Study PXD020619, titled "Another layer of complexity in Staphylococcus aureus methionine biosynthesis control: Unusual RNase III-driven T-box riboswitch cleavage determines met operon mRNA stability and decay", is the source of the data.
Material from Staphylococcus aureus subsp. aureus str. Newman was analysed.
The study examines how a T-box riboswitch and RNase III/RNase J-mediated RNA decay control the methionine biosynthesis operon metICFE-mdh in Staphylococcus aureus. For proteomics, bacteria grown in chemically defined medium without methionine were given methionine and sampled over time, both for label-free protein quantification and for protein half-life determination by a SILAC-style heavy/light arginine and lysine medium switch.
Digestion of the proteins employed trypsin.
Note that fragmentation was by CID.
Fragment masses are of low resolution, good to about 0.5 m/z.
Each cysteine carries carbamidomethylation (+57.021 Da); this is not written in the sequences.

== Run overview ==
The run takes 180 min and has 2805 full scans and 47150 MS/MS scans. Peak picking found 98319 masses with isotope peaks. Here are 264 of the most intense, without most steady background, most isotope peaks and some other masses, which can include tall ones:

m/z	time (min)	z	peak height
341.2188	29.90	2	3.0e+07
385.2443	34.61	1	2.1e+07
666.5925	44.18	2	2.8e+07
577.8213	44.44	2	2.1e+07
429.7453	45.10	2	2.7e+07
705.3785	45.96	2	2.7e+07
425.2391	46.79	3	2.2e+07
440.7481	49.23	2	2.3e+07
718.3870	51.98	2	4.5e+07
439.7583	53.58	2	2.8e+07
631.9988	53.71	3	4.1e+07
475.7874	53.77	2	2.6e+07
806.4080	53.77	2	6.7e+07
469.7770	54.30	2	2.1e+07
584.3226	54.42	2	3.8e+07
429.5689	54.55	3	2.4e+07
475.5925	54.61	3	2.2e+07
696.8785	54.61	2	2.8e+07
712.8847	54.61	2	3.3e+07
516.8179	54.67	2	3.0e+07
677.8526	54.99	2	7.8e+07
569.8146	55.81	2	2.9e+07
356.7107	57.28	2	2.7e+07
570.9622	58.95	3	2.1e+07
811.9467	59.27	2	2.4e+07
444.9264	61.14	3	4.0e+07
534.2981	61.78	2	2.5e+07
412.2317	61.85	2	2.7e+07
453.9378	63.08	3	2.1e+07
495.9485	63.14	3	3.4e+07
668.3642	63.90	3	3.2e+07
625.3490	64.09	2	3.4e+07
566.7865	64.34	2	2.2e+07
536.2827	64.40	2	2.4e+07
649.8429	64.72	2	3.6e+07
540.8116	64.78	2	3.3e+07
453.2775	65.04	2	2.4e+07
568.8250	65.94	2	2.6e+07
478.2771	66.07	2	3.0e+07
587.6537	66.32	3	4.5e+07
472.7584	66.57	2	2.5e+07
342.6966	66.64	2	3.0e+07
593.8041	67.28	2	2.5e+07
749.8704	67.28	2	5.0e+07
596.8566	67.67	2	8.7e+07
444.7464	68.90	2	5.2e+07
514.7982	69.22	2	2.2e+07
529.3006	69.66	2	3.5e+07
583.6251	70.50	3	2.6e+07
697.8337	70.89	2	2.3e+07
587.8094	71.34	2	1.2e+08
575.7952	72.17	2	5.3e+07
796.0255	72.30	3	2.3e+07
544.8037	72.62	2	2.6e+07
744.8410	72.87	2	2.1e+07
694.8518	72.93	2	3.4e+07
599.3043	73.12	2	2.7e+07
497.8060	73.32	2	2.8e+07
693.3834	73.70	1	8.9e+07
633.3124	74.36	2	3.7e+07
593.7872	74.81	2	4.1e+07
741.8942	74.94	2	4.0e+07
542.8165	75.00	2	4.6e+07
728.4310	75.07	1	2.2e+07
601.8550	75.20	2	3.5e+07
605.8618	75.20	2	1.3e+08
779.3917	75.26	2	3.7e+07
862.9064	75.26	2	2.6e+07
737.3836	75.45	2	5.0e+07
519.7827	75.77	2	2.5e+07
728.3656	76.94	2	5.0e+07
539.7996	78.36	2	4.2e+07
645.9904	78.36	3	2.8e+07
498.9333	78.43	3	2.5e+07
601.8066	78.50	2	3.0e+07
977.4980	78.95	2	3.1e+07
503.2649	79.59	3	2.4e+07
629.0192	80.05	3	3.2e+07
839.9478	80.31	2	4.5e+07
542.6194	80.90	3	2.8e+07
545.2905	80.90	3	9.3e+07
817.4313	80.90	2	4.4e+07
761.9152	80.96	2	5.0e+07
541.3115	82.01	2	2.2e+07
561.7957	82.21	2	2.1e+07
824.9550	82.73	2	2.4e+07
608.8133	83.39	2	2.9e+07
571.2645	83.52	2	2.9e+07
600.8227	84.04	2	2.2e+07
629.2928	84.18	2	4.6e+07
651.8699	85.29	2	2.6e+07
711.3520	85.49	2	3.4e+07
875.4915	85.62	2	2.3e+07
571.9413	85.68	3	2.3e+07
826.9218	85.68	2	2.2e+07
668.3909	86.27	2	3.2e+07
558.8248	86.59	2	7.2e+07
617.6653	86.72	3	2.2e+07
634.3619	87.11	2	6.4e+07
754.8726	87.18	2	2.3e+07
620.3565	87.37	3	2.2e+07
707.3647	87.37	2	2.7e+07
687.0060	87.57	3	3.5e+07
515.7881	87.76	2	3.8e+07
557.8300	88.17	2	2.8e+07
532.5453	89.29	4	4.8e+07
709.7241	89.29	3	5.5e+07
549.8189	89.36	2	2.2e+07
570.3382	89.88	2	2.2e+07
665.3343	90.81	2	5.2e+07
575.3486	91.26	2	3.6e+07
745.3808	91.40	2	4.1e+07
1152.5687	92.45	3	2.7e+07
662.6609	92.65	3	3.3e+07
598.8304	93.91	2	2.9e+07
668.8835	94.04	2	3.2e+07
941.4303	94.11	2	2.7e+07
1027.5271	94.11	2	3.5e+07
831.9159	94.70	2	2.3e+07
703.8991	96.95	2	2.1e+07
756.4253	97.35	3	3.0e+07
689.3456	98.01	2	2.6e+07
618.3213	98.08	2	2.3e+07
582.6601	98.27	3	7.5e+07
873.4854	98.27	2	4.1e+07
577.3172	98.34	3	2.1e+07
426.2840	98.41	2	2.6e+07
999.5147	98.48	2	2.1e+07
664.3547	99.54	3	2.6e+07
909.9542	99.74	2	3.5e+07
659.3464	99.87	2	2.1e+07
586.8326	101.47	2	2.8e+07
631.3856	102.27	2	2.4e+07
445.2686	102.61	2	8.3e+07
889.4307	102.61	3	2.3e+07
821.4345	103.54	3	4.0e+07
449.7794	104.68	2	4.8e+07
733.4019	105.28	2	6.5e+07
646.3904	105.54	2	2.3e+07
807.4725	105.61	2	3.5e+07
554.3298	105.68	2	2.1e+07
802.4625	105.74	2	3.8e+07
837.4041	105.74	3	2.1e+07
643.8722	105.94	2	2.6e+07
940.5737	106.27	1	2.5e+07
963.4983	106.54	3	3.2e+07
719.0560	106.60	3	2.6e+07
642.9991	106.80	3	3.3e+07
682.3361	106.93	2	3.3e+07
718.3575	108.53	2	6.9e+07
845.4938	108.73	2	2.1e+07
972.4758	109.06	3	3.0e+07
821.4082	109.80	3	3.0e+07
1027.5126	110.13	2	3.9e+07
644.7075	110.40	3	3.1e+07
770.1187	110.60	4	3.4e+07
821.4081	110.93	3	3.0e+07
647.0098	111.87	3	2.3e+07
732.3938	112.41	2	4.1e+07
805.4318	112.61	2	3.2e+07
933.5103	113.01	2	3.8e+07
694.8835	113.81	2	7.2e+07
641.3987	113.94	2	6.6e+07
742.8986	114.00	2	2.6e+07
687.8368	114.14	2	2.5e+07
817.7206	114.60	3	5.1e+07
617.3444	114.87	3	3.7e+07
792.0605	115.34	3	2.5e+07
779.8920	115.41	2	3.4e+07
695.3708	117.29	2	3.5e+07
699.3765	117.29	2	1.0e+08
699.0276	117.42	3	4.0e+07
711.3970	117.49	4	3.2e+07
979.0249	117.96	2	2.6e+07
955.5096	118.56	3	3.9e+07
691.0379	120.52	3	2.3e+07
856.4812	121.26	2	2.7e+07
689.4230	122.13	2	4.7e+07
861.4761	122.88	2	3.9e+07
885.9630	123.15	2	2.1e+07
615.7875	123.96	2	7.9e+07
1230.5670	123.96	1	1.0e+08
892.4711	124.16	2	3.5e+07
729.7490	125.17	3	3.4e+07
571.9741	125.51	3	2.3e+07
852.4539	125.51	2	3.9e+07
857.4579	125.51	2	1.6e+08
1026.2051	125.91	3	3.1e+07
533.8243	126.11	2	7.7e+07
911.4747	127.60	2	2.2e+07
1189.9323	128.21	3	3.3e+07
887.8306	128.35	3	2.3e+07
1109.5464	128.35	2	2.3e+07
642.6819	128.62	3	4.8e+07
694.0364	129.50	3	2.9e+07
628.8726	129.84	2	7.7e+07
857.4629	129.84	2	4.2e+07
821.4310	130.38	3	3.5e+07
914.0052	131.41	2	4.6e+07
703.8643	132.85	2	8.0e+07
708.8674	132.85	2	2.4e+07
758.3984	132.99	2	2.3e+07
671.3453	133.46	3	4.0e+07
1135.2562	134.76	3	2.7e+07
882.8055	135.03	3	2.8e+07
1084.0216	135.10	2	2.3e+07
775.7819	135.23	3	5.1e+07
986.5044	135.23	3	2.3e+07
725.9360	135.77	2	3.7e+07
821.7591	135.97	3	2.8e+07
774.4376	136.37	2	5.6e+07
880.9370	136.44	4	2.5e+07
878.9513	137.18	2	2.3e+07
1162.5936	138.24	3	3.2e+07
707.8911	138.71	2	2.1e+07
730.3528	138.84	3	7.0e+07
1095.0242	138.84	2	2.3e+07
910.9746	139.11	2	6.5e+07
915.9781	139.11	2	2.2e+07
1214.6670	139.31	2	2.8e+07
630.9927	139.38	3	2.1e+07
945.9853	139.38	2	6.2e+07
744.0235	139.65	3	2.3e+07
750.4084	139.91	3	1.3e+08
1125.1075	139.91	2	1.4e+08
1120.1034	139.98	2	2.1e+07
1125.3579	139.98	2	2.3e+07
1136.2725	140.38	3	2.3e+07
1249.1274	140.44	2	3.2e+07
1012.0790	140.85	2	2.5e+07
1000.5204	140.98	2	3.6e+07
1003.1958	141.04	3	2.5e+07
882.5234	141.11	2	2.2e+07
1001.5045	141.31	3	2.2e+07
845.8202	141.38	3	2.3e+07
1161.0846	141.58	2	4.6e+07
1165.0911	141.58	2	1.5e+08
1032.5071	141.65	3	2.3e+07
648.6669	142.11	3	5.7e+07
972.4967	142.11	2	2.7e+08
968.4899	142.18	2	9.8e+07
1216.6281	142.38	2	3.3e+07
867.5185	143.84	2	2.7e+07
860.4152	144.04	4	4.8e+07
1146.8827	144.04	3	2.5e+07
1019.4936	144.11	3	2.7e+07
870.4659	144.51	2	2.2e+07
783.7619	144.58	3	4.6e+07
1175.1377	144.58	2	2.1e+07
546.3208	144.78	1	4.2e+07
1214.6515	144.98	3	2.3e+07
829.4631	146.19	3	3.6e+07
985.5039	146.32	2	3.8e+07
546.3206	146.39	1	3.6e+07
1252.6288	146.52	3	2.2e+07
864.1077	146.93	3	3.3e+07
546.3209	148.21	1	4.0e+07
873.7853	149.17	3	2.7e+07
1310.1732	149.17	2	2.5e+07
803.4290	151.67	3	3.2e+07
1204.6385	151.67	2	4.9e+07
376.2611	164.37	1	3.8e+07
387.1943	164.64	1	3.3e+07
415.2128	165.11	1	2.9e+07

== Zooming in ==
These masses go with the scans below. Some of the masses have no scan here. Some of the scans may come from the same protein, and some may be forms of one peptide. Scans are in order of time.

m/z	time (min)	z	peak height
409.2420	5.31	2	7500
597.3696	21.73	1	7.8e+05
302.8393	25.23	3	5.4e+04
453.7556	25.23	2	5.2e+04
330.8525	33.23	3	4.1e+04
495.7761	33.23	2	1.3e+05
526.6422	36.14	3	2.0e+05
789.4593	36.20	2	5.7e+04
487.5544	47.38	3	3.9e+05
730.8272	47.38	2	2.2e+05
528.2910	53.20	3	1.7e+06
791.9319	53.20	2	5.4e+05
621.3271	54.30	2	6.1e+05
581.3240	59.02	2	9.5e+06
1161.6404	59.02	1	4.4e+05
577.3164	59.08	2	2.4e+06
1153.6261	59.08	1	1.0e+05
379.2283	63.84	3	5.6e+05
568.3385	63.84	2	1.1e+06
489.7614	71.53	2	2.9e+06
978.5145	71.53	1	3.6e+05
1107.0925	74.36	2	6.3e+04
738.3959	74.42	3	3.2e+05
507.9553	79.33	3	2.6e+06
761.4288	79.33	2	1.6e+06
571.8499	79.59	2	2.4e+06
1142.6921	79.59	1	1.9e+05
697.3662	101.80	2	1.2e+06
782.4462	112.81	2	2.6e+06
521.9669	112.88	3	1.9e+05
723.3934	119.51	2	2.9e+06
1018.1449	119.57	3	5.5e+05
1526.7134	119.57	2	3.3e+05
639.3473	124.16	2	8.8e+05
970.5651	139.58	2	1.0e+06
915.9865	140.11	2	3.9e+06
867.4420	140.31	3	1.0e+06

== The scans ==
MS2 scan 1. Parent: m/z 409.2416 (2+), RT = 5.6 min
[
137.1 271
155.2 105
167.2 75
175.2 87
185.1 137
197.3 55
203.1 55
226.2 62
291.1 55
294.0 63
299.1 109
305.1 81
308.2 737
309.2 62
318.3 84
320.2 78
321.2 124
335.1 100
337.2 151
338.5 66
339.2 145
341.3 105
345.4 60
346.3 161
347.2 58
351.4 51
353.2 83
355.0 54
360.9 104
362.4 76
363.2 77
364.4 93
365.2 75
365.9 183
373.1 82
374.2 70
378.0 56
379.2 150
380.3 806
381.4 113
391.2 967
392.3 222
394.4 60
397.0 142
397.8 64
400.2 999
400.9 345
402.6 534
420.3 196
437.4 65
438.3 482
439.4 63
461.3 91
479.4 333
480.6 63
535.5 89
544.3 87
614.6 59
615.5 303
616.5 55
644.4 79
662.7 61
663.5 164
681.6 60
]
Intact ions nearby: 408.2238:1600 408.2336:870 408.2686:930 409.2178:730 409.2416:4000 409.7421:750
Peak assignments: 155.2 y1, 380.3 y3, 479.4 y4, 615.5 y5, 308.2 y5²⁺, 365.9 y6²⁺, 203.1 b2, 339.2 b3, 438.3 b4, 535.5 b5, 663.5 b6, 137.1 y1-H2O, 362.4 y3-H2O, 363.2 y3-NH3, 185.1 b2-H2O, 321.2 b3-H2O, 420.3 b4-H2O, 175.2 a2, 400.2 p-H2O²⁺, 381.4 y3 M+1, 439.4 b4 M+1, 480.6 y4 M+1, 616.5 y5 M+1
Best hit: SDK[Label:13C(6)15N(2)]VPQK[Label:13C(6)15N(2)]
Assignment confidence: secure, 99%

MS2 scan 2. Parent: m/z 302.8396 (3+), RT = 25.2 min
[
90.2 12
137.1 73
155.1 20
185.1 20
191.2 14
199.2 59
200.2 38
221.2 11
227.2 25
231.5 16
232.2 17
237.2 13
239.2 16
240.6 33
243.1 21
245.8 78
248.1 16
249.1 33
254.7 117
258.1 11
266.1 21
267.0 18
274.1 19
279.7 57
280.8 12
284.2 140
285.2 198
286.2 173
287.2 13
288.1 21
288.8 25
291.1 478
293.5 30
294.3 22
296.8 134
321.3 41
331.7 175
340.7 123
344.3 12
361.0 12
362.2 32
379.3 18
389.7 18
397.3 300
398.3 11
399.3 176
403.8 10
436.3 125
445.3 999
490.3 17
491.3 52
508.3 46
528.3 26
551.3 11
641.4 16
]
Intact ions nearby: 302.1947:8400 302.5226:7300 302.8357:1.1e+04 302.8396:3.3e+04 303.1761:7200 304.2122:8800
Peak assignments: 399.3 y3, 528.3 y4, 321.3 y5²⁺, 266.1 b2, 508.3 b4, 254.7 b4²⁺, 249.1 b2-NH3, 491.3 b4-NH3
Best hit: QHIELTR[Label:13C(6)15N(4)]
Assignment confidence: secure, 99%

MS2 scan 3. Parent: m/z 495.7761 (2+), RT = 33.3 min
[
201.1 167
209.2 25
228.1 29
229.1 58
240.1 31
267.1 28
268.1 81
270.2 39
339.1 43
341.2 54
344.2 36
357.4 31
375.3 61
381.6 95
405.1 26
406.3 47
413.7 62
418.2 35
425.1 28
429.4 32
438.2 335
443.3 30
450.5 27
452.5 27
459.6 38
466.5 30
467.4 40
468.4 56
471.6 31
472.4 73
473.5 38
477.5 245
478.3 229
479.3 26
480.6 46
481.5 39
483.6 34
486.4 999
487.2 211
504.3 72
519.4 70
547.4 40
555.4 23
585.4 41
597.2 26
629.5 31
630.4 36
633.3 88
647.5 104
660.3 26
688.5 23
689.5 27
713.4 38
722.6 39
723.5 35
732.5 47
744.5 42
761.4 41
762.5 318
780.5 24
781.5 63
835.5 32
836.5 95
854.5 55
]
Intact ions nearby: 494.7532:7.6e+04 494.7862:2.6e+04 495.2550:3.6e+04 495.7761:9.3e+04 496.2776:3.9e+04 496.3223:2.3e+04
Peak assignments: 270.2 y2, 406.3 y3, 519.4 y4, 647.5 y5, 762.5 y6, 381.6 y6²⁺, 438.2 y7²⁺, 229.1 b2, 344.2 b3, 472.4 b4, 585.4 b5, 836.5 b7, 629.5 y5-H2O, 630.4 y5-NH3, 744.5 y6-H2O, 201.1 a2, 486.4 p-H2O²⁺
Best hit: DLDQIK[Label:13C(6)15N(2)]DK[Label:13C(6)15N(2)]
Assignment confidence: secure, 99%

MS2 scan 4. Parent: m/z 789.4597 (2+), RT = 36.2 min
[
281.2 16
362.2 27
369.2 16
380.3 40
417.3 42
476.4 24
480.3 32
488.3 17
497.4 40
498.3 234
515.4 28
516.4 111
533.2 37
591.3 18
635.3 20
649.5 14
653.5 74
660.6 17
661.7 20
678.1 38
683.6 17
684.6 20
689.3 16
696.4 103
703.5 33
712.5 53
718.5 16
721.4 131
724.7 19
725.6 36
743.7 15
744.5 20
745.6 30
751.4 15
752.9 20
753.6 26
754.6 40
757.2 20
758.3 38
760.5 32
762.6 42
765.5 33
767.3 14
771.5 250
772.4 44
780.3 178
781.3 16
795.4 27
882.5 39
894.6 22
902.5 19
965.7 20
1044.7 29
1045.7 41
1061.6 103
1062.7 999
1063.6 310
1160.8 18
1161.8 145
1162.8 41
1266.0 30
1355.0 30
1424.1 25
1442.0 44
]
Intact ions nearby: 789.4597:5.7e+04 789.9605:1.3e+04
Peak assignments: 476.4 y4, 533.2 y5, 696.4 y6, 795.4 y7, 894.6 y8, 1062.7 y10, 1161.8 y11, 1355.0 y13, 678.1 y13²⁺, 1442.0 y14, 721.4 y14²⁺, 417.3 b4, 516.4 b5, 684.6 b7, 882.5 b9, 1045.7 b10, 515.4 y5-H2O, 1044.7 y10-H2O, 498.3 b5-H2O, 765.5 b8-H2O, 780.3 p-H2O²⁺, 1063.6 y10 M+1, 1162.8 y11 M+1
Best hit: K[Label:13C(6)15N(2)]SGK[Label:13C(6)15N(2)]VPAVVYGYGTK[Label:13C(6)15N(2)]
Assignment confidence: secure, 99%

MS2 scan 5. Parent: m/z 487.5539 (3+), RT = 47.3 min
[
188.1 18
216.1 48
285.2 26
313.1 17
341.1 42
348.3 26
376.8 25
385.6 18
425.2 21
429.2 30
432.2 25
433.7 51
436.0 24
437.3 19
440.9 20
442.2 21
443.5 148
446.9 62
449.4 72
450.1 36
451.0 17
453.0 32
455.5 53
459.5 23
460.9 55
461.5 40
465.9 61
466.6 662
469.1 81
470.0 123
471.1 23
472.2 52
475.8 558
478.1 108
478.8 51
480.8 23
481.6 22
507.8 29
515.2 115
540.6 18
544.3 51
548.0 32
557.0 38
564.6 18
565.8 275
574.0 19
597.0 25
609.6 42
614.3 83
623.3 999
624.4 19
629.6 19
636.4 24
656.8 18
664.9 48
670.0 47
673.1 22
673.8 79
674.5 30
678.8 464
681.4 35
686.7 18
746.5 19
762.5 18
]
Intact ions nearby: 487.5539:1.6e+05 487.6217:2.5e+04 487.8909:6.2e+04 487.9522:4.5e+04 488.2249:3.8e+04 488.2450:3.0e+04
Peak assignments: 429.2 y3, 544.3 y4, 681.4 y5, 376.8 y6²⁺, 433.7 y7²⁺, 515.2 y8²⁺, 565.8 y9²⁺, 623.3 y10²⁺, 673.8 y11²⁺, 216.1 b2, 432.2 b4, 614.3 y10-H2O²⁺
Best hit: NTDTYNAHDIMR[Label:13C(6)15N(4)]
Assignment confidence: secure, 99%

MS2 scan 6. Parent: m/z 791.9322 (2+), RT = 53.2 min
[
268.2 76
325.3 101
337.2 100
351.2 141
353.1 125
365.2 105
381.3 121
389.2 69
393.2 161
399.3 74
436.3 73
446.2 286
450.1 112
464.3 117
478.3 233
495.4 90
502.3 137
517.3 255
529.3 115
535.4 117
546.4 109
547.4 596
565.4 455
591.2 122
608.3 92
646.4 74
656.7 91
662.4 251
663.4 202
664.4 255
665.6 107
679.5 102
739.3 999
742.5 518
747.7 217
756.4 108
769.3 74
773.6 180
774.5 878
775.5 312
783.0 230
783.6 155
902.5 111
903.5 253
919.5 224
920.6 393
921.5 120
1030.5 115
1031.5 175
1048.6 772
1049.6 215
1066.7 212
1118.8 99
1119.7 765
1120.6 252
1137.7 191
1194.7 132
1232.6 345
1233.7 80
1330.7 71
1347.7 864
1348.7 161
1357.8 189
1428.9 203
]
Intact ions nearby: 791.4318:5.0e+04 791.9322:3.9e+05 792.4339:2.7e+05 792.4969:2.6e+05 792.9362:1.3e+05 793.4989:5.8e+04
Peak assignments: 389.2 y3, 446.2 y4, 664.4 y6, 920.6 y8, 1048.6 y9, 1119.7 y10, 1232.6 y11, 1347.7 y12, 742.5 y13²⁺, 351.2 b3, 464.3 b4, 535.4 b5, 919.5 b8, 1066.7 b9, 1137.7 b10, 1194.7 b11, 1357.8 b12, 679.5 b12²⁺, 1428.9 b13, 903.5 y8-NH3, 1031.5 y9-NH3, 1330.7 y12-NH3, 773.6 b7-H2O, 774.5 b7-NH3, 436.3 a4, 517.3 y5 or b5-H2O, 902.5 b8-NH3 or y8-H2O, 783.0 p-H2O²⁺, 775.5 b7-NH3 M+1, 921.5 y8 M+1, 1233.7 y11 M+1, 1348.7 y12 M+1
Best hit: VK[Label:13C(6)15N(2)]DLAQQQFAGYAK[Label:13C(6)15N(2)]
Assignment confidence: secure, 99%

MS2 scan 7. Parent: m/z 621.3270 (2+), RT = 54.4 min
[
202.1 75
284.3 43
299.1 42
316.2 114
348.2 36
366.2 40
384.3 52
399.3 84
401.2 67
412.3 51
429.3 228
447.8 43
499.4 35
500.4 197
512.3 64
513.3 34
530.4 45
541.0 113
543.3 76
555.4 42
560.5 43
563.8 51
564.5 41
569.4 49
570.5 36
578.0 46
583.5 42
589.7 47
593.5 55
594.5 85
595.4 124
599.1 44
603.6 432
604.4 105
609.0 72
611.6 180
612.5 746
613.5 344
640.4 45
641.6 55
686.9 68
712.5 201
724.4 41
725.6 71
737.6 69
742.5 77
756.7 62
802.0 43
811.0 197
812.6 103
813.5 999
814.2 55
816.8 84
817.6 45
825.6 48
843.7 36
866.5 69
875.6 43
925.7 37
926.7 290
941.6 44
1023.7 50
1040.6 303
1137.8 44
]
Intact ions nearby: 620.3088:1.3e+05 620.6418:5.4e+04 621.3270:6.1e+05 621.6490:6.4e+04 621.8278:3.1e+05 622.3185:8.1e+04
Peak assignments: 284.3 y2, 399.3 y3, 500.4 y4, 712.5 y6, 813.5 y7, 926.7 y8, 1040.6 y9, 564.5 y10²⁺, 202.1 b2, 316.2 b3, 429.3 b4, 530.4 b5, 742.5 b7, 595.4 y5-H2O, 1023.7 y9-NH3, 299.1 b3-NH3, 412.3 b4-NH3, 512.3 b5-H2O, 724.4 b7-H2O, 725.6 b7-NH3, 941.6 b9-NH3, 401.2 a4, 612.5 p-H2O²⁺
Best hit: NSNITVLTDEK[Label:13C(6)15N(2)]
Assignment confidence: secure, 99%

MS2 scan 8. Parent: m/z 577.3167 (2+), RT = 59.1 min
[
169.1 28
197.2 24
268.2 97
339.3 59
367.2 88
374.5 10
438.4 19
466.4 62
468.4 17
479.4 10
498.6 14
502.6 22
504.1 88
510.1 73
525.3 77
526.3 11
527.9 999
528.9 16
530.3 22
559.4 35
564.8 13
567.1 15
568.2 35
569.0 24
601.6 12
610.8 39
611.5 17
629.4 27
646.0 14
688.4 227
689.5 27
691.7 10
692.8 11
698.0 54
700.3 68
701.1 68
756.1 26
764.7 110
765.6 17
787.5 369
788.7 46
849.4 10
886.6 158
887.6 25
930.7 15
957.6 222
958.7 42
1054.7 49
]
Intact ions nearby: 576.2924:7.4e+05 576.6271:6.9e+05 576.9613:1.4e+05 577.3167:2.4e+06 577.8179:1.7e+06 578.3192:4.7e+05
Peak assignments: 525.3 y5, 688.4 y6, 787.5 y7, 886.6 y8, 957.6 y9, 1054.7 y10, 527.9 y10²⁺, 197.2 b2, 268.2 b3, 367.2 b4, 466.4 b5, 629.4 b6, 169.1 a2, 339.3 a4, 526.3 y5 M+1, 689.5 y6 M+1, 788.7 y7 M+1, 887.6 y8 M+1, 958.7 y9 M+1
Best hit: VPAVVYGYGTK
Assignment confidence: secure, 99%

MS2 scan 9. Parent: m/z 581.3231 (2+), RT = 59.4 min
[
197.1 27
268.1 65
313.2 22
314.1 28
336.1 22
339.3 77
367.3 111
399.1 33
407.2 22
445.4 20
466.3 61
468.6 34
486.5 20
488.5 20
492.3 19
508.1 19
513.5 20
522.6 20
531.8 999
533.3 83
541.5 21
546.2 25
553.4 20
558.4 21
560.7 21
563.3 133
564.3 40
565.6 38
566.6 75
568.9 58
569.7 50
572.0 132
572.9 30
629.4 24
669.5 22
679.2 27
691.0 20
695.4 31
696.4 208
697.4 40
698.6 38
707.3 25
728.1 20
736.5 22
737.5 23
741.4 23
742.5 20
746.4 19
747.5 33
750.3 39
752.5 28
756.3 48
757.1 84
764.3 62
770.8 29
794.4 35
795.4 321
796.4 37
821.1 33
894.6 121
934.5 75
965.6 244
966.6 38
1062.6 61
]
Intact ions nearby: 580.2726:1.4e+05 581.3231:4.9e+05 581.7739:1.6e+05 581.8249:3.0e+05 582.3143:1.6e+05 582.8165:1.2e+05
Against scan 8, the neutral mass is about 8.01 Da heavier. The peaks in common include that scan's b2, b3, b4, b5 and b6. Moved by the same mass: that scan's y5 to 533.3, y6 to 696.4, y7 to 795.4, y8 to 894.6, y9 to 965.6.
Peak assignments: 313.2 y3, 533.3 y5, 696.4 y6, 795.4 y7, 894.6 y8, 965.6 y9, 1062.6 y10, 531.8 y10²⁺, 197.1 b2, 268.1 b3, 367.3 b4, 466.3 b5, 629.4 b6, 339.3 a4, 697.4 y6 M+1, 796.4 y7 M+1, 966.6 y9 M+1
Best hit: VPAVVYGYGTK[Label:13C(6)15N(2)]
Assignment confidence: secure, 99%

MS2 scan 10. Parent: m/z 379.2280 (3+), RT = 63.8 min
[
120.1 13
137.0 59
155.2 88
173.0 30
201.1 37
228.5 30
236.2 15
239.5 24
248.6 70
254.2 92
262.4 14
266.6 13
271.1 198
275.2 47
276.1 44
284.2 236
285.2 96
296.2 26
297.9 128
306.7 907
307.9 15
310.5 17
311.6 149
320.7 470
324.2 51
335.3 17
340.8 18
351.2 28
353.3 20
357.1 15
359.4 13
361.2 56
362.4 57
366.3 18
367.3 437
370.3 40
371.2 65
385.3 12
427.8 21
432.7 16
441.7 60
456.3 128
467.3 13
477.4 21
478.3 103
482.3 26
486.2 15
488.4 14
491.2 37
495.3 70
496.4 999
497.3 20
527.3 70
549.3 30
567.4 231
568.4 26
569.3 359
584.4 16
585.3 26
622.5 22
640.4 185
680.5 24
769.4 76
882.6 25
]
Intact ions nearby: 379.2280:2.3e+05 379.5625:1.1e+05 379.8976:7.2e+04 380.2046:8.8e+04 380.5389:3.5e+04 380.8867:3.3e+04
Peak assignments: 155.2 y1, 254.2 y2, 367.3 y3, 496.4 y4, 567.4 y5, 680.5 y6, 456.3 b4, 569.3 b5, 640.4 b6, 320.7 b6²⁺, 769.4 b7, 882.6 b8, 441.7 b8²⁺, 491.2 b9²⁺, 478.3 y4-H2O, 549.3 y5-H2O, 275.2 y5-H2O²⁺, 324.2 b3-NH3, 311.6 b6-H2O²⁺, 482.3 b9-H2O²⁺, 284.2 b2 or y5²⁺, 497.3 y4 M+1, 568.4 y5 M+1
Best hit: FK[Label:13C(6)15N(2)]GDLAEIVK[Label:13C(6)15N(2)]
Assignment confidence: secure, 99%

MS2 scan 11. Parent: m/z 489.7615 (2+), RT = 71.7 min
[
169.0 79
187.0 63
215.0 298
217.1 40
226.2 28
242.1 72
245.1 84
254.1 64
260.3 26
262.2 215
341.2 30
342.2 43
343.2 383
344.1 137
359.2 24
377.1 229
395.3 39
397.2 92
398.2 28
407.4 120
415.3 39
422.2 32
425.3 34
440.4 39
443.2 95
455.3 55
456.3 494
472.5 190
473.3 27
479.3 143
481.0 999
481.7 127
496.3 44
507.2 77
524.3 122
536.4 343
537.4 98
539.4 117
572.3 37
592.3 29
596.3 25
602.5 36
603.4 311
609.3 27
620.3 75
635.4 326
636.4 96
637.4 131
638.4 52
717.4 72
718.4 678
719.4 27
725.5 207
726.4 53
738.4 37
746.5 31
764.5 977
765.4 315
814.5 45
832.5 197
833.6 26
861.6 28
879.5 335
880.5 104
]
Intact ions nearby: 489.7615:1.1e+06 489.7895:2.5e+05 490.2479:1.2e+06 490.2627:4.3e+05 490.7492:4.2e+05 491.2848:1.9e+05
Peak assignments: 260.3 y2, 407.4 y3, 536.4 y4, 635.4 y5, 764.5 y6, 879.5 y7, 440.4 y7²⁺, 215.0 b2, 344.1 b3, 443.2 b4, 572.3 b5, 719.4 b6, 832.5 b7, 746.5 y6-H2O, 425.3 b4-H2O, 814.5 b7-H2O, 415.3 a4, 481.0 p-H2O²⁺, 537.4 y4 M+1, 636.4 y5 M+1, 765.4 y6 M+1, 833.6 b7 M+1, 880.5 y7 M+1
Best hit: VDEVEFIK
Assignment confidence: secure, 99%

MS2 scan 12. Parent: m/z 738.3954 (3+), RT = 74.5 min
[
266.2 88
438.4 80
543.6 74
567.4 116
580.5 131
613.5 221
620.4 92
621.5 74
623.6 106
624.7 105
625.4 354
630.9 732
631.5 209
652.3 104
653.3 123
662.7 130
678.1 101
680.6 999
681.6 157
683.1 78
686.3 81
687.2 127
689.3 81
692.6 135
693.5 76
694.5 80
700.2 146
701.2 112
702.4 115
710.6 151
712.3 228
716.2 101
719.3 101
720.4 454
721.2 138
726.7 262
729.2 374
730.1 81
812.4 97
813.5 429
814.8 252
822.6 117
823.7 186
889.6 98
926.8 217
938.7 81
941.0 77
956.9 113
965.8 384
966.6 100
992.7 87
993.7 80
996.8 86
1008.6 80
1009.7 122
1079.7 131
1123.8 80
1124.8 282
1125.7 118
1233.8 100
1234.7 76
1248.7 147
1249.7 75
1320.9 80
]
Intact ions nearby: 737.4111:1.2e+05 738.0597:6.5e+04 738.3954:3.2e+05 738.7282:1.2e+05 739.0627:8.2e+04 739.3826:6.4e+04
Peak assignments: 613.5 y5, 712.3 y6, 813.5 y7, 689.3 y12²⁺, 662.7 y17³⁺, 965.8 b17²⁺, 687.2 b18³⁺, 266.2 y2-H2O, 680.6 y12-H2O²⁺, 567.4 b5-H2O, 926.8 y8 or y16-H2O²⁺
Best hit: DLDQIK[Label:13C(6)15N(2)]DK[Label:13C(6)15N(2)]NSNITVLTDEK[Label:13C(6)15N(2)]
Assignment confidence: secure, 99%

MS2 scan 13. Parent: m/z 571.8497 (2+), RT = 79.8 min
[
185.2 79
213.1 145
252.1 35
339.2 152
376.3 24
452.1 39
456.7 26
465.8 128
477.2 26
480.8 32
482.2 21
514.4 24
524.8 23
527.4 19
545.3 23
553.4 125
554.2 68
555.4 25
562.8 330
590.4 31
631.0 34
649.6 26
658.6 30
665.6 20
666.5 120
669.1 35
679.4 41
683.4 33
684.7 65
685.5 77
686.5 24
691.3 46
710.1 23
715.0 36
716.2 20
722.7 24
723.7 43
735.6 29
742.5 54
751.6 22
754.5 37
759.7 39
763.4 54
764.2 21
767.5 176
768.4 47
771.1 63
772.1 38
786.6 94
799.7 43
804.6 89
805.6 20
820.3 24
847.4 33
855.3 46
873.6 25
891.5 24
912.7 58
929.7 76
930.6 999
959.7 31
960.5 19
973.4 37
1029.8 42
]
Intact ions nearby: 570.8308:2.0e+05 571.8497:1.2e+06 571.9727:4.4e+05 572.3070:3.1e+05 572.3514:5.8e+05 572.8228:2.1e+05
Peak assignments: 252.1 y2, 339.2 y3, 553.4 y5, 666.5 y6, 767.5 y7, 930.6 y8, 465.8 y8²⁺, 1029.8 y9, 213.1 b2, 376.3 b3, 477.2 b4, 590.4 b5, 804.6 b7, 891.5 b8, 786.6 b7-H2O, 873.6 b8-H2O, 185.2 a2, 562.8 p-H2O²⁺, 768.4 y7 M+1, 805.6 b7 M+1
Best hit: IVYTLTLSPK[Label:13C(6)15N(2)]
Assignment confidence: secure, 99%

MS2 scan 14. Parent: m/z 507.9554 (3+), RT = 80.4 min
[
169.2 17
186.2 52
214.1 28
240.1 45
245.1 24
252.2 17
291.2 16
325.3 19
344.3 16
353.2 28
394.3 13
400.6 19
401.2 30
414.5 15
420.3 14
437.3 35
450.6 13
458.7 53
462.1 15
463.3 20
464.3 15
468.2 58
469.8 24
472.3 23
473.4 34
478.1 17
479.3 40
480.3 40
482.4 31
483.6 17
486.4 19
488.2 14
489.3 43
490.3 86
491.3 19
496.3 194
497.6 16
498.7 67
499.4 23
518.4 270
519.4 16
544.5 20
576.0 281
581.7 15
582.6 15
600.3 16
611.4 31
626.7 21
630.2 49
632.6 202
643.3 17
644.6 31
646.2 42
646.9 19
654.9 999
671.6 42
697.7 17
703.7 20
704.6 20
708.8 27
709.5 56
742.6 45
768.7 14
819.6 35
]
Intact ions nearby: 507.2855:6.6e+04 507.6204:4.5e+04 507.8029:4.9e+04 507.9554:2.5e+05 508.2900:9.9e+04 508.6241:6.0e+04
Peak assignments: 544.5 y4, 611.4 y10²⁺, 654.9 y11²⁺, 704.6 y12²⁺, 214.1 b2, 490.3 b9²⁺, 518.4 b5-H2O, 186.2 a2, 519.4 b5-H2O M+1
Best hit: NVSVK[Label:13C(6)15N(2)]VDEVEFIK[Label:13C(6)15N(2)]
Assignment confidence: probable, 90%

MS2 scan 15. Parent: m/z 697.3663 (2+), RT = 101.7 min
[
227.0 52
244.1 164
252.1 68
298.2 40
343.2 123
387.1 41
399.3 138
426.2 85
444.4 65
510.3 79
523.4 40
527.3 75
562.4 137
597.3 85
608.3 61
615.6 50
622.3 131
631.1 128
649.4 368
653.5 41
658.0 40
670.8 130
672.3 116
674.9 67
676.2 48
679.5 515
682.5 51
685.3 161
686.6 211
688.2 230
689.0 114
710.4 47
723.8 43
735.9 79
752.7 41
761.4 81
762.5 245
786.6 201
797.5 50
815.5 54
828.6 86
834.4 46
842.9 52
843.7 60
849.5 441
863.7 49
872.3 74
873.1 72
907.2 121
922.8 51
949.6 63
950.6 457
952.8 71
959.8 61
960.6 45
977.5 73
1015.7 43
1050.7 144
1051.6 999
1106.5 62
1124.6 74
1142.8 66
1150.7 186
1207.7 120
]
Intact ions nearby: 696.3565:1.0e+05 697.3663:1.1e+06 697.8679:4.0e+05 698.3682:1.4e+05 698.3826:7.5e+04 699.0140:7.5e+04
Peak assignments: 252.1 y2, 399.3 y3, 562.4 y4, 649.4 y5, 762.5 y6, 849.5 y7, 950.6 y8, 1051.6 y9, 1150.7 y10, 1207.7 y11, 244.1 b2, 343.2 b3, 444.4 b4, 426.2 b4-H2O, 527.3 b5-H2O, 977.5 b9-H2O, 1124.6 b10-H2O, 688.2 p-H2O²⁺
Best hit: WGVTTSLSYFPK[Label:13C(6)15N(2)]
Assignment confidence: secure, 99%

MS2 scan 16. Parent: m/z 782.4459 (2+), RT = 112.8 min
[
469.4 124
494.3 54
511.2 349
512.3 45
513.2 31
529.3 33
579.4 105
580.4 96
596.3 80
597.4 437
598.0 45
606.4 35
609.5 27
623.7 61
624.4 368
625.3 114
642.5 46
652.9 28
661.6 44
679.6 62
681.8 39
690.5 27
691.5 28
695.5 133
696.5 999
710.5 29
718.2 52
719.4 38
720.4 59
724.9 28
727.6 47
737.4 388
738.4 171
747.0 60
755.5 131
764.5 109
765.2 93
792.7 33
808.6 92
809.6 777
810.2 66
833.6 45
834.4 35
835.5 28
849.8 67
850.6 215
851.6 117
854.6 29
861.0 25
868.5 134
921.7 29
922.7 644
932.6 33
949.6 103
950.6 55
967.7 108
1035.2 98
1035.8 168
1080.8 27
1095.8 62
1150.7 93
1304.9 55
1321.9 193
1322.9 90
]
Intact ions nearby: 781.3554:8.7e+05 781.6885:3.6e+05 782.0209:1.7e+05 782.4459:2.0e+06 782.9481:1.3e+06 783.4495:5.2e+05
Peak assignments: 469.4 y4, 597.4 y5, 696.5 y6, 809.6 y7, 922.7 y8, 1035.8 y9, 1150.7 y10, 1321.9 y12, 661.6 y12²⁺, 718.2 y13²⁺, 529.3 b5, 642.5 b6, 755.5 b7, 868.5 b8, 967.7 b9, 1095.8 b10, 579.4 y5-H2O, 679.6 y6-NH3, 511.2 b5-H2O, 624.4 b6-H2O, 850.6 b8-H2O, 949.6 b9-H2O
Best hit: EIGNDLLIVQNLSK[Label:13C(6)15N(2)]
Assignment confidence: secure, 99%

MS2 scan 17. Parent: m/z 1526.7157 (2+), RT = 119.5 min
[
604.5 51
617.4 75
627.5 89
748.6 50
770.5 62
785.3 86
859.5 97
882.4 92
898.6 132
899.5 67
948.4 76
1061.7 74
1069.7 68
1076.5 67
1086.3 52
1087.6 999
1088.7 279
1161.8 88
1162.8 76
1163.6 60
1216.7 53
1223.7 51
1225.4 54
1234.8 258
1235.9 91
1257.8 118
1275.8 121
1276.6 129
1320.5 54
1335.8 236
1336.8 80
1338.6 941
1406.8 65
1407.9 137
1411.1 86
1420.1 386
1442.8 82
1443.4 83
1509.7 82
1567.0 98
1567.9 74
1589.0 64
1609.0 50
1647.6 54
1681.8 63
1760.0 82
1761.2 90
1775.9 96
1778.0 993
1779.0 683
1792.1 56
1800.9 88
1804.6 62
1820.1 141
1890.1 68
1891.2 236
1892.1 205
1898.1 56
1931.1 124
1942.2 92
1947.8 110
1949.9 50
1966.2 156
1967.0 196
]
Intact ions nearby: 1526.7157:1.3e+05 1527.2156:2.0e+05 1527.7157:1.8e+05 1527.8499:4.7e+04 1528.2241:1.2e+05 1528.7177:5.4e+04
Peak assignments: 617.4 y5, 748.6 y6, 1087.6 y9, 1234.8 y10, 1335.8 y11, 1406.8 y12, 1567.0 y13, 1778.0 y15, 1891.2 y16, 1225.4 y21²⁺, 1420.1 y24²⁺, 604.5 b5, 1275.8 b11, 1966.2 b17, 859.5 y7-NH3, 1069.7 y9-H2O, 1216.7 y10-H2O, 1760.0 y15-H2O, 1257.8 b11-H2O, 1800.9 b16-H2O, 1088.7 y9 M+1, 1235.9 y10 M+1, 1336.8 y11 M+1, 1567.9 y13 M+1, 1779.0 y15 M+1, 1892.1 y16 M+1, 1967.0 b17 M+1
Best hit: TLYPEVSEQDLPNCATFPNQMIEYGK[Label:13C(6)15N(2)]
Assignment confidence: probable, 90%

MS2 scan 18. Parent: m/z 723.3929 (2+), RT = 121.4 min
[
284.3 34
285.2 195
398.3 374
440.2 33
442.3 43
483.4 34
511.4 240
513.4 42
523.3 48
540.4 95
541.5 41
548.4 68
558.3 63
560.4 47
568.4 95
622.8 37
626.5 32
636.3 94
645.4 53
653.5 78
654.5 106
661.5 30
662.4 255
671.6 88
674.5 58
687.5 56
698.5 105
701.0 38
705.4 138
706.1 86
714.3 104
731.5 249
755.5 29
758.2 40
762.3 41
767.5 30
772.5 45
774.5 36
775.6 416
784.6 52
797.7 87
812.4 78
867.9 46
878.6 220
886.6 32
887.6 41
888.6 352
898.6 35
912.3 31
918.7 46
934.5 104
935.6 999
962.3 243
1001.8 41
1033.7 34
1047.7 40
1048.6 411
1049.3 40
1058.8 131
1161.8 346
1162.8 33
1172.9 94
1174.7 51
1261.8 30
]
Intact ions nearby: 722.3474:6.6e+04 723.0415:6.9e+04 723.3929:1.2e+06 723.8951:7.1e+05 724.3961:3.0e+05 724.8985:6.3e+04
Peak assignments: 548.4 y4, 662.4 y5, 775.6 y6, 888.6 y7, 1001.8 y8, 1058.8 y9, 1172.9 y10, 558.3 b5, 671.6 b6, 784.6 b7, 898.6 b8, 1174.7 b10, 1261.8 b11, 645.4 y5-NH3, 540.4 b5-H2O, 653.5 b6-H2O, 654.5 b6-NH3, 767.5 b7-NH3, 1033.7 a9, 714.3 p-H2O²⁺
Best hit: SWNGLIINYLSR[Label:13C(6)15N(4)]
Assignment confidence: secure, 99%

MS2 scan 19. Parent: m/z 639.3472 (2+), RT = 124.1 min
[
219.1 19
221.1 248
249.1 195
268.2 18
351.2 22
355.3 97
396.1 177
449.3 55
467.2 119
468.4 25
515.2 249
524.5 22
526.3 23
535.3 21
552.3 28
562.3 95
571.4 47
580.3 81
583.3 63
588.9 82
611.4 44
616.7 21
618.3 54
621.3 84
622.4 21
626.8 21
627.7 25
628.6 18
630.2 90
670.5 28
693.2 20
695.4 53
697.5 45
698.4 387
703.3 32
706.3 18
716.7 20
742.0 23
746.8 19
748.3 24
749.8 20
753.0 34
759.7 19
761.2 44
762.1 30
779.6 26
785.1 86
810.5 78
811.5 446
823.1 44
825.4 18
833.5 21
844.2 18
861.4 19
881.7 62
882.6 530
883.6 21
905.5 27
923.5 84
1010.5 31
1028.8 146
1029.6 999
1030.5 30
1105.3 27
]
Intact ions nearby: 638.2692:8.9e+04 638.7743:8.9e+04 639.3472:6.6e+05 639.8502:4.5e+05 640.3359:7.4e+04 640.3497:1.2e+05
Peak assignments: 268.2 y2, 355.3 y3, 583.3 y5, 698.4 y6, 811.5 y7, 882.6 y8, 1029.6 y9, 515.2 y9²⁺, 588.9 y10²⁺, 249.1 b2, 396.1 b3, 467.2 b4, 580.3 b5, 695.4 b6, 810.5 b7, 923.5 b8, 1010.5 b9, 449.3 b4-H2O, 562.3 b5-H2O, 905.5 b8-H2O, 221.1 a2, 630.2 p-H2O²⁺, 883.6 y8 M+1, 1030.5 y9 M+1
Best hit: TFFALDDISLK[Label:13C(6)15N(2)]
Assignment confidence: secure, 99%

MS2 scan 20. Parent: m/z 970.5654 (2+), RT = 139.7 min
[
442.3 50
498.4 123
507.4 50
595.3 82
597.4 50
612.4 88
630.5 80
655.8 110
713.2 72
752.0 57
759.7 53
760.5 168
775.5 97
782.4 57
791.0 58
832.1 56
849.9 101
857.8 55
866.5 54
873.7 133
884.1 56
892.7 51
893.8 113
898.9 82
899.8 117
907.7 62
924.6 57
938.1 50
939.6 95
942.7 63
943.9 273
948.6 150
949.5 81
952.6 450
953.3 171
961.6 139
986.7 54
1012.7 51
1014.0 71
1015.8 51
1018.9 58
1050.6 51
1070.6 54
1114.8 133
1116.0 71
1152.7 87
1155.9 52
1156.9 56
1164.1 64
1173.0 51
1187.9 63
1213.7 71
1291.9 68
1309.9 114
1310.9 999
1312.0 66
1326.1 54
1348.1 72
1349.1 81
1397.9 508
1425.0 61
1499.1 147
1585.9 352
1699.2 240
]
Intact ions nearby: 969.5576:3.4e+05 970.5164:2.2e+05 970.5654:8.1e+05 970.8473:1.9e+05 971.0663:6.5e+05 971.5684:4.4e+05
Peak assignments: 498.4 y4, 597.4 y5, 760.5 y6, 873.7 y7, 986.7 y8, 1114.8 y9, 1213.7 y10, 1310.9 y11, 1397.9 y12, 1499.1 y13, 1585.9 y14, 1699.2 y15, 442.3 b4, 630.5 b6, 612.4 b6-H2O, 1050.6 b10-NH3, 1425.0 b13-H2O, 961.6 p-H2O²⁺, 1312.0 y11 M+1
Best hit: QIISTSPVQIIYVLTEK[Label:13C(6)15N(2)]
Assignment confidence: secure, 99%

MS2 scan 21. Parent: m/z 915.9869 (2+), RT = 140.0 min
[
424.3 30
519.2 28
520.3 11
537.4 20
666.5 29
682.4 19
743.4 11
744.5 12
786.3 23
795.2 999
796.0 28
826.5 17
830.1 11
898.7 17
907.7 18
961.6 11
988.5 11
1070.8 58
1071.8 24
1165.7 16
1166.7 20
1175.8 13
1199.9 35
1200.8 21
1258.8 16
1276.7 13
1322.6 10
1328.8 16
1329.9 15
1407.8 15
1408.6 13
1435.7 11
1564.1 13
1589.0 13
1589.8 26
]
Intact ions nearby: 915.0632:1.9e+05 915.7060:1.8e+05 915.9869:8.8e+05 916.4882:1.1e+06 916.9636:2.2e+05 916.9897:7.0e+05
Peak assignments: 424.3 y4, 666.5 y6, 1070.8 y9, 1199.9 y10, 795.2 y13²⁺, 1407.8 b11, 786.3 y13-H2O²⁺, 1071.8 y9 M+1, 1200.8 y10 M+1, 1408.6 b11 M+1
Best hit: EIPYEEYLQEIGVLK[Label:13C(6)15N(2)]
Assignment confidence: secure, 99%

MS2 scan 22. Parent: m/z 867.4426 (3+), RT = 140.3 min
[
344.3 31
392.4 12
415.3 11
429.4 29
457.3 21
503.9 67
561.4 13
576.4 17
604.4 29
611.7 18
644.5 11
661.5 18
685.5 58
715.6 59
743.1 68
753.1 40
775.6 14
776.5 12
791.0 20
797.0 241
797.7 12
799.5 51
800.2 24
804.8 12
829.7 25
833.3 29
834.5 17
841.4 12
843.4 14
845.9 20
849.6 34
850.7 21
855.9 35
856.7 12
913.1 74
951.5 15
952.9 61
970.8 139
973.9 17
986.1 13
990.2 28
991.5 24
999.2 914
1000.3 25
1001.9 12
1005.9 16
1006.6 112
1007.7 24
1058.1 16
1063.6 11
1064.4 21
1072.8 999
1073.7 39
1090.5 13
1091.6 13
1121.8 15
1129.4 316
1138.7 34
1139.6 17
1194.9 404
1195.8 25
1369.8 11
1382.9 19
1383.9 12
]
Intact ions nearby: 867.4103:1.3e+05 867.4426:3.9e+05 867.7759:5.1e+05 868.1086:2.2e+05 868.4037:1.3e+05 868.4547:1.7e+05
Peak assignments: 1006.6 y9, 503.9 y9²⁺, 685.5 y12²⁺, 743.1 y13²⁺, 799.5 y14²⁺, 855.9 y15²⁺, 913.1 y16²⁺, 970.8 y17²⁺, 999.2 y18²⁺, 1072.8 y19²⁺, 715.6 y19³⁺, 1129.4 y20²⁺, 1194.9 y21²⁺, 797.0 y21³⁺, 344.3 b3, 457.3 b4, 604.4 b5, 990.2 y18-H2O²⁺, 429.4 a4, 1007.7 y9 M+1
Best hit: LVMLFGDNLLDFTDPK[Label:13C(6)15N(2)]EATAESR[Label:13C(6)15N(4)]
Assignment confidence: secure, 99%

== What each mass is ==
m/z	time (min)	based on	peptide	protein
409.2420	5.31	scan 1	SDK[Label:13C(6)15N(2)]VPQK[Label:13C(6)15N(2)]	sspB
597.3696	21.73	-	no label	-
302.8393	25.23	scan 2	QHIELTR[Label:13C(6)15N(4)]	trpS
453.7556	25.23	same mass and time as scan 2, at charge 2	QHIELTR[Label:13C(6)15N(4)]	trpS
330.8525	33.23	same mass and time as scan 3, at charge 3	DLDQIK[Label:13C(6)15N(2)]DK[Label:13C(6)15N(2)]	sspB
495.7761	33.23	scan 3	DLDQIK[Label:13C(6)15N(2)]DK[Label:13C(6)15N(2)]	sspB
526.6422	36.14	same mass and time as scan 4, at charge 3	K[Label:13C(6)15N(2)]SGK[Label:13C(6)15N(2)]VPAVVYGYGTK[Label:13C(6)15N(2)]	rplY
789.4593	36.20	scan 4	K[Label:13C(6)15N(2)]SGK[Label:13C(6)15N(2)]VPAVVYGYGTK[Label:13C(6)15N(2)]	rplY
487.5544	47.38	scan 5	NTDTYNAHDIMR[Label:13C(6)15N(4)]	sspB
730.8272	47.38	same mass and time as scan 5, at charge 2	NTDTYNAHDIMR[Label:13C(6)15N(4)]	sspB
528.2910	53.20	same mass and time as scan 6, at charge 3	VK[Label:13C(6)15N(2)]DLAQQQFAGYAK[Label:13C(6)15N(2)]	sspB
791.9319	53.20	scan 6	VK[Label:13C(6)15N(2)]DLAQQQFAGYAK[Label:13C(6)15N(2)]	sspB
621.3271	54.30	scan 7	NSNITVLTDEK[Label:13C(6)15N(2)]	sspB
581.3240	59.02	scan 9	VPAVVYGYGTK[Label:13C(6)15N(2)]	rplY
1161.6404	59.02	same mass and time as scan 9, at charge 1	VPAVVYGYGTK[Label:13C(6)15N(2)]	rplY
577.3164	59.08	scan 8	VPAVVYGYGTK	rplY
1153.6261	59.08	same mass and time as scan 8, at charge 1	VPAVVYGYGTK	rplY
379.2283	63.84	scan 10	FK[Label:13C(6)15N(2)]GDLAEIVK[Label:13C(6)15N(2)]	trpS
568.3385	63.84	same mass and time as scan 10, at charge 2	FK[Label:13C(6)15N(2)]GDLAEIVK[Label:13C(6)15N(2)]	trpS
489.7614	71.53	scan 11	VDEVEFIK	rplY
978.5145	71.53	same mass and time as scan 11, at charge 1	VDEVEFIK	rplY
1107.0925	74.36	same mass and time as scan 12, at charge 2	DLDQIK[Label:13C(6)15N(2)]DK[Label:13C(6)15N(2)]NSNITVLTDEK[Label:13C(6)15N(2)]	sspB
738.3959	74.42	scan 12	DLDQIK[Label:13C(6)15N(2)]DK[Label:13C(6)15N(2)]NSNITVLTDEK[Label:13C(6)15N(2)]	sspB
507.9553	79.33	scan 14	NVSVK[Label:13C(6)15N(2)]VDEVEFIK[Label:13C(6)15N(2)]	rplY
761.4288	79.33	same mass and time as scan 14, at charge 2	NVSVK[Label:13C(6)15N(2)]VDEVEFIK[Label:13C(6)15N(2)]	rplY
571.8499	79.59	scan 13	IVYTLTLSPK[Label:13C(6)15N(2)]	sspB
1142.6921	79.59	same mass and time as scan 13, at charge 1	IVYTLTLSPK[Label:13C(6)15N(2)]	sspB
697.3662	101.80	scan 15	WGVTTSLSYFPK[Label:13C(6)15N(2)]	ABC transporter ATP-binding protein (A0A0H3KCP0)
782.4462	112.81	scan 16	EIGNDLLIVQNLSK[Label:13C(6)15N(2)]	ABC transporter ATP-binding protein (A0A0H3KCP0)
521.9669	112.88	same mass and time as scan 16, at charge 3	EIGNDLLIVQNLSK[Label:13C(6)15N(2)]	ABC transporter ATP-binding protein (A0A0H3KCP0)
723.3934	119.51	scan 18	SWNGLIINYLSR[Label:13C(6)15N(4)]	HTH hxlR-type domain-containing protein (A0A0H3K9R2)
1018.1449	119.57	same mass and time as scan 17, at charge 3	TLYPEVSEQDLPNCATFPNQMIEYGK[Label:13C(6)15N(2)]	sspB
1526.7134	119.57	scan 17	TLYPEVSEQDLPNCATFPNQMIEYGK[Label:13C(6)15N(2)]	sspB
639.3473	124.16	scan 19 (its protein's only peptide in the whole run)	TFFALDDISLK[Label:13C(6)15N(2)]	tagH (rests on one peptide)
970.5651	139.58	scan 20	QIISTSPVQIIYVLTEK[Label:13C(6)15N(2)]	HTH hxlR-type domain-containing protein (A0A0H3K9R2)
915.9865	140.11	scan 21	EIPYEEYLQEIGVLK[Label:13C(6)15N(2)]	ABC transporter ATP-binding protein (A0A0H3KCP0)
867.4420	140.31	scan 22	LVMLFGDNLLDFTDPK[Label:13C(6)15N(2)]EATAESR[Label:13C(6)15N(4)]	5'-nucleotidase, lipoprotein e(P4) family protein (A0A0H3K5Z1)

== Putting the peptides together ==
- Scans 1, 3, 5, 6, 7, 12, 13 and 17: 8 peptides of Staphopain B (sspB, P0C1S6). These scans cover residues 49-69, 111-120, 145-163 and 257-294 of its 393 residues.
- Scans 2 and 10: 2 peptides of Tryptophan--tRNA ligase (trpS, P67592). These scans cover residues 150-156 and 269-278 of its 329 residues.
- Scans 4, 8, 9, 11 and 14: 4 peptides of Large ribosomal subunit protein bL25 (rplY, Q99WA2). These scans cover residues 23-50 of its 217 residues.
- Scans 15, 16 and 21: 3 peptides of ABC transporter ATP-binding protein (NWMN_1303, A0A0H3KCP0). These scans cover residues 314-327, 378-389 and 519-533 of its 533 residues.
- Scans 18 and 20: 2 peptides of HTH hxlR-type domain-containing protein (NWMN_2027, A0A0H3K9R2). These scans cover residues 18-29 and 68-84 of its 112 residues.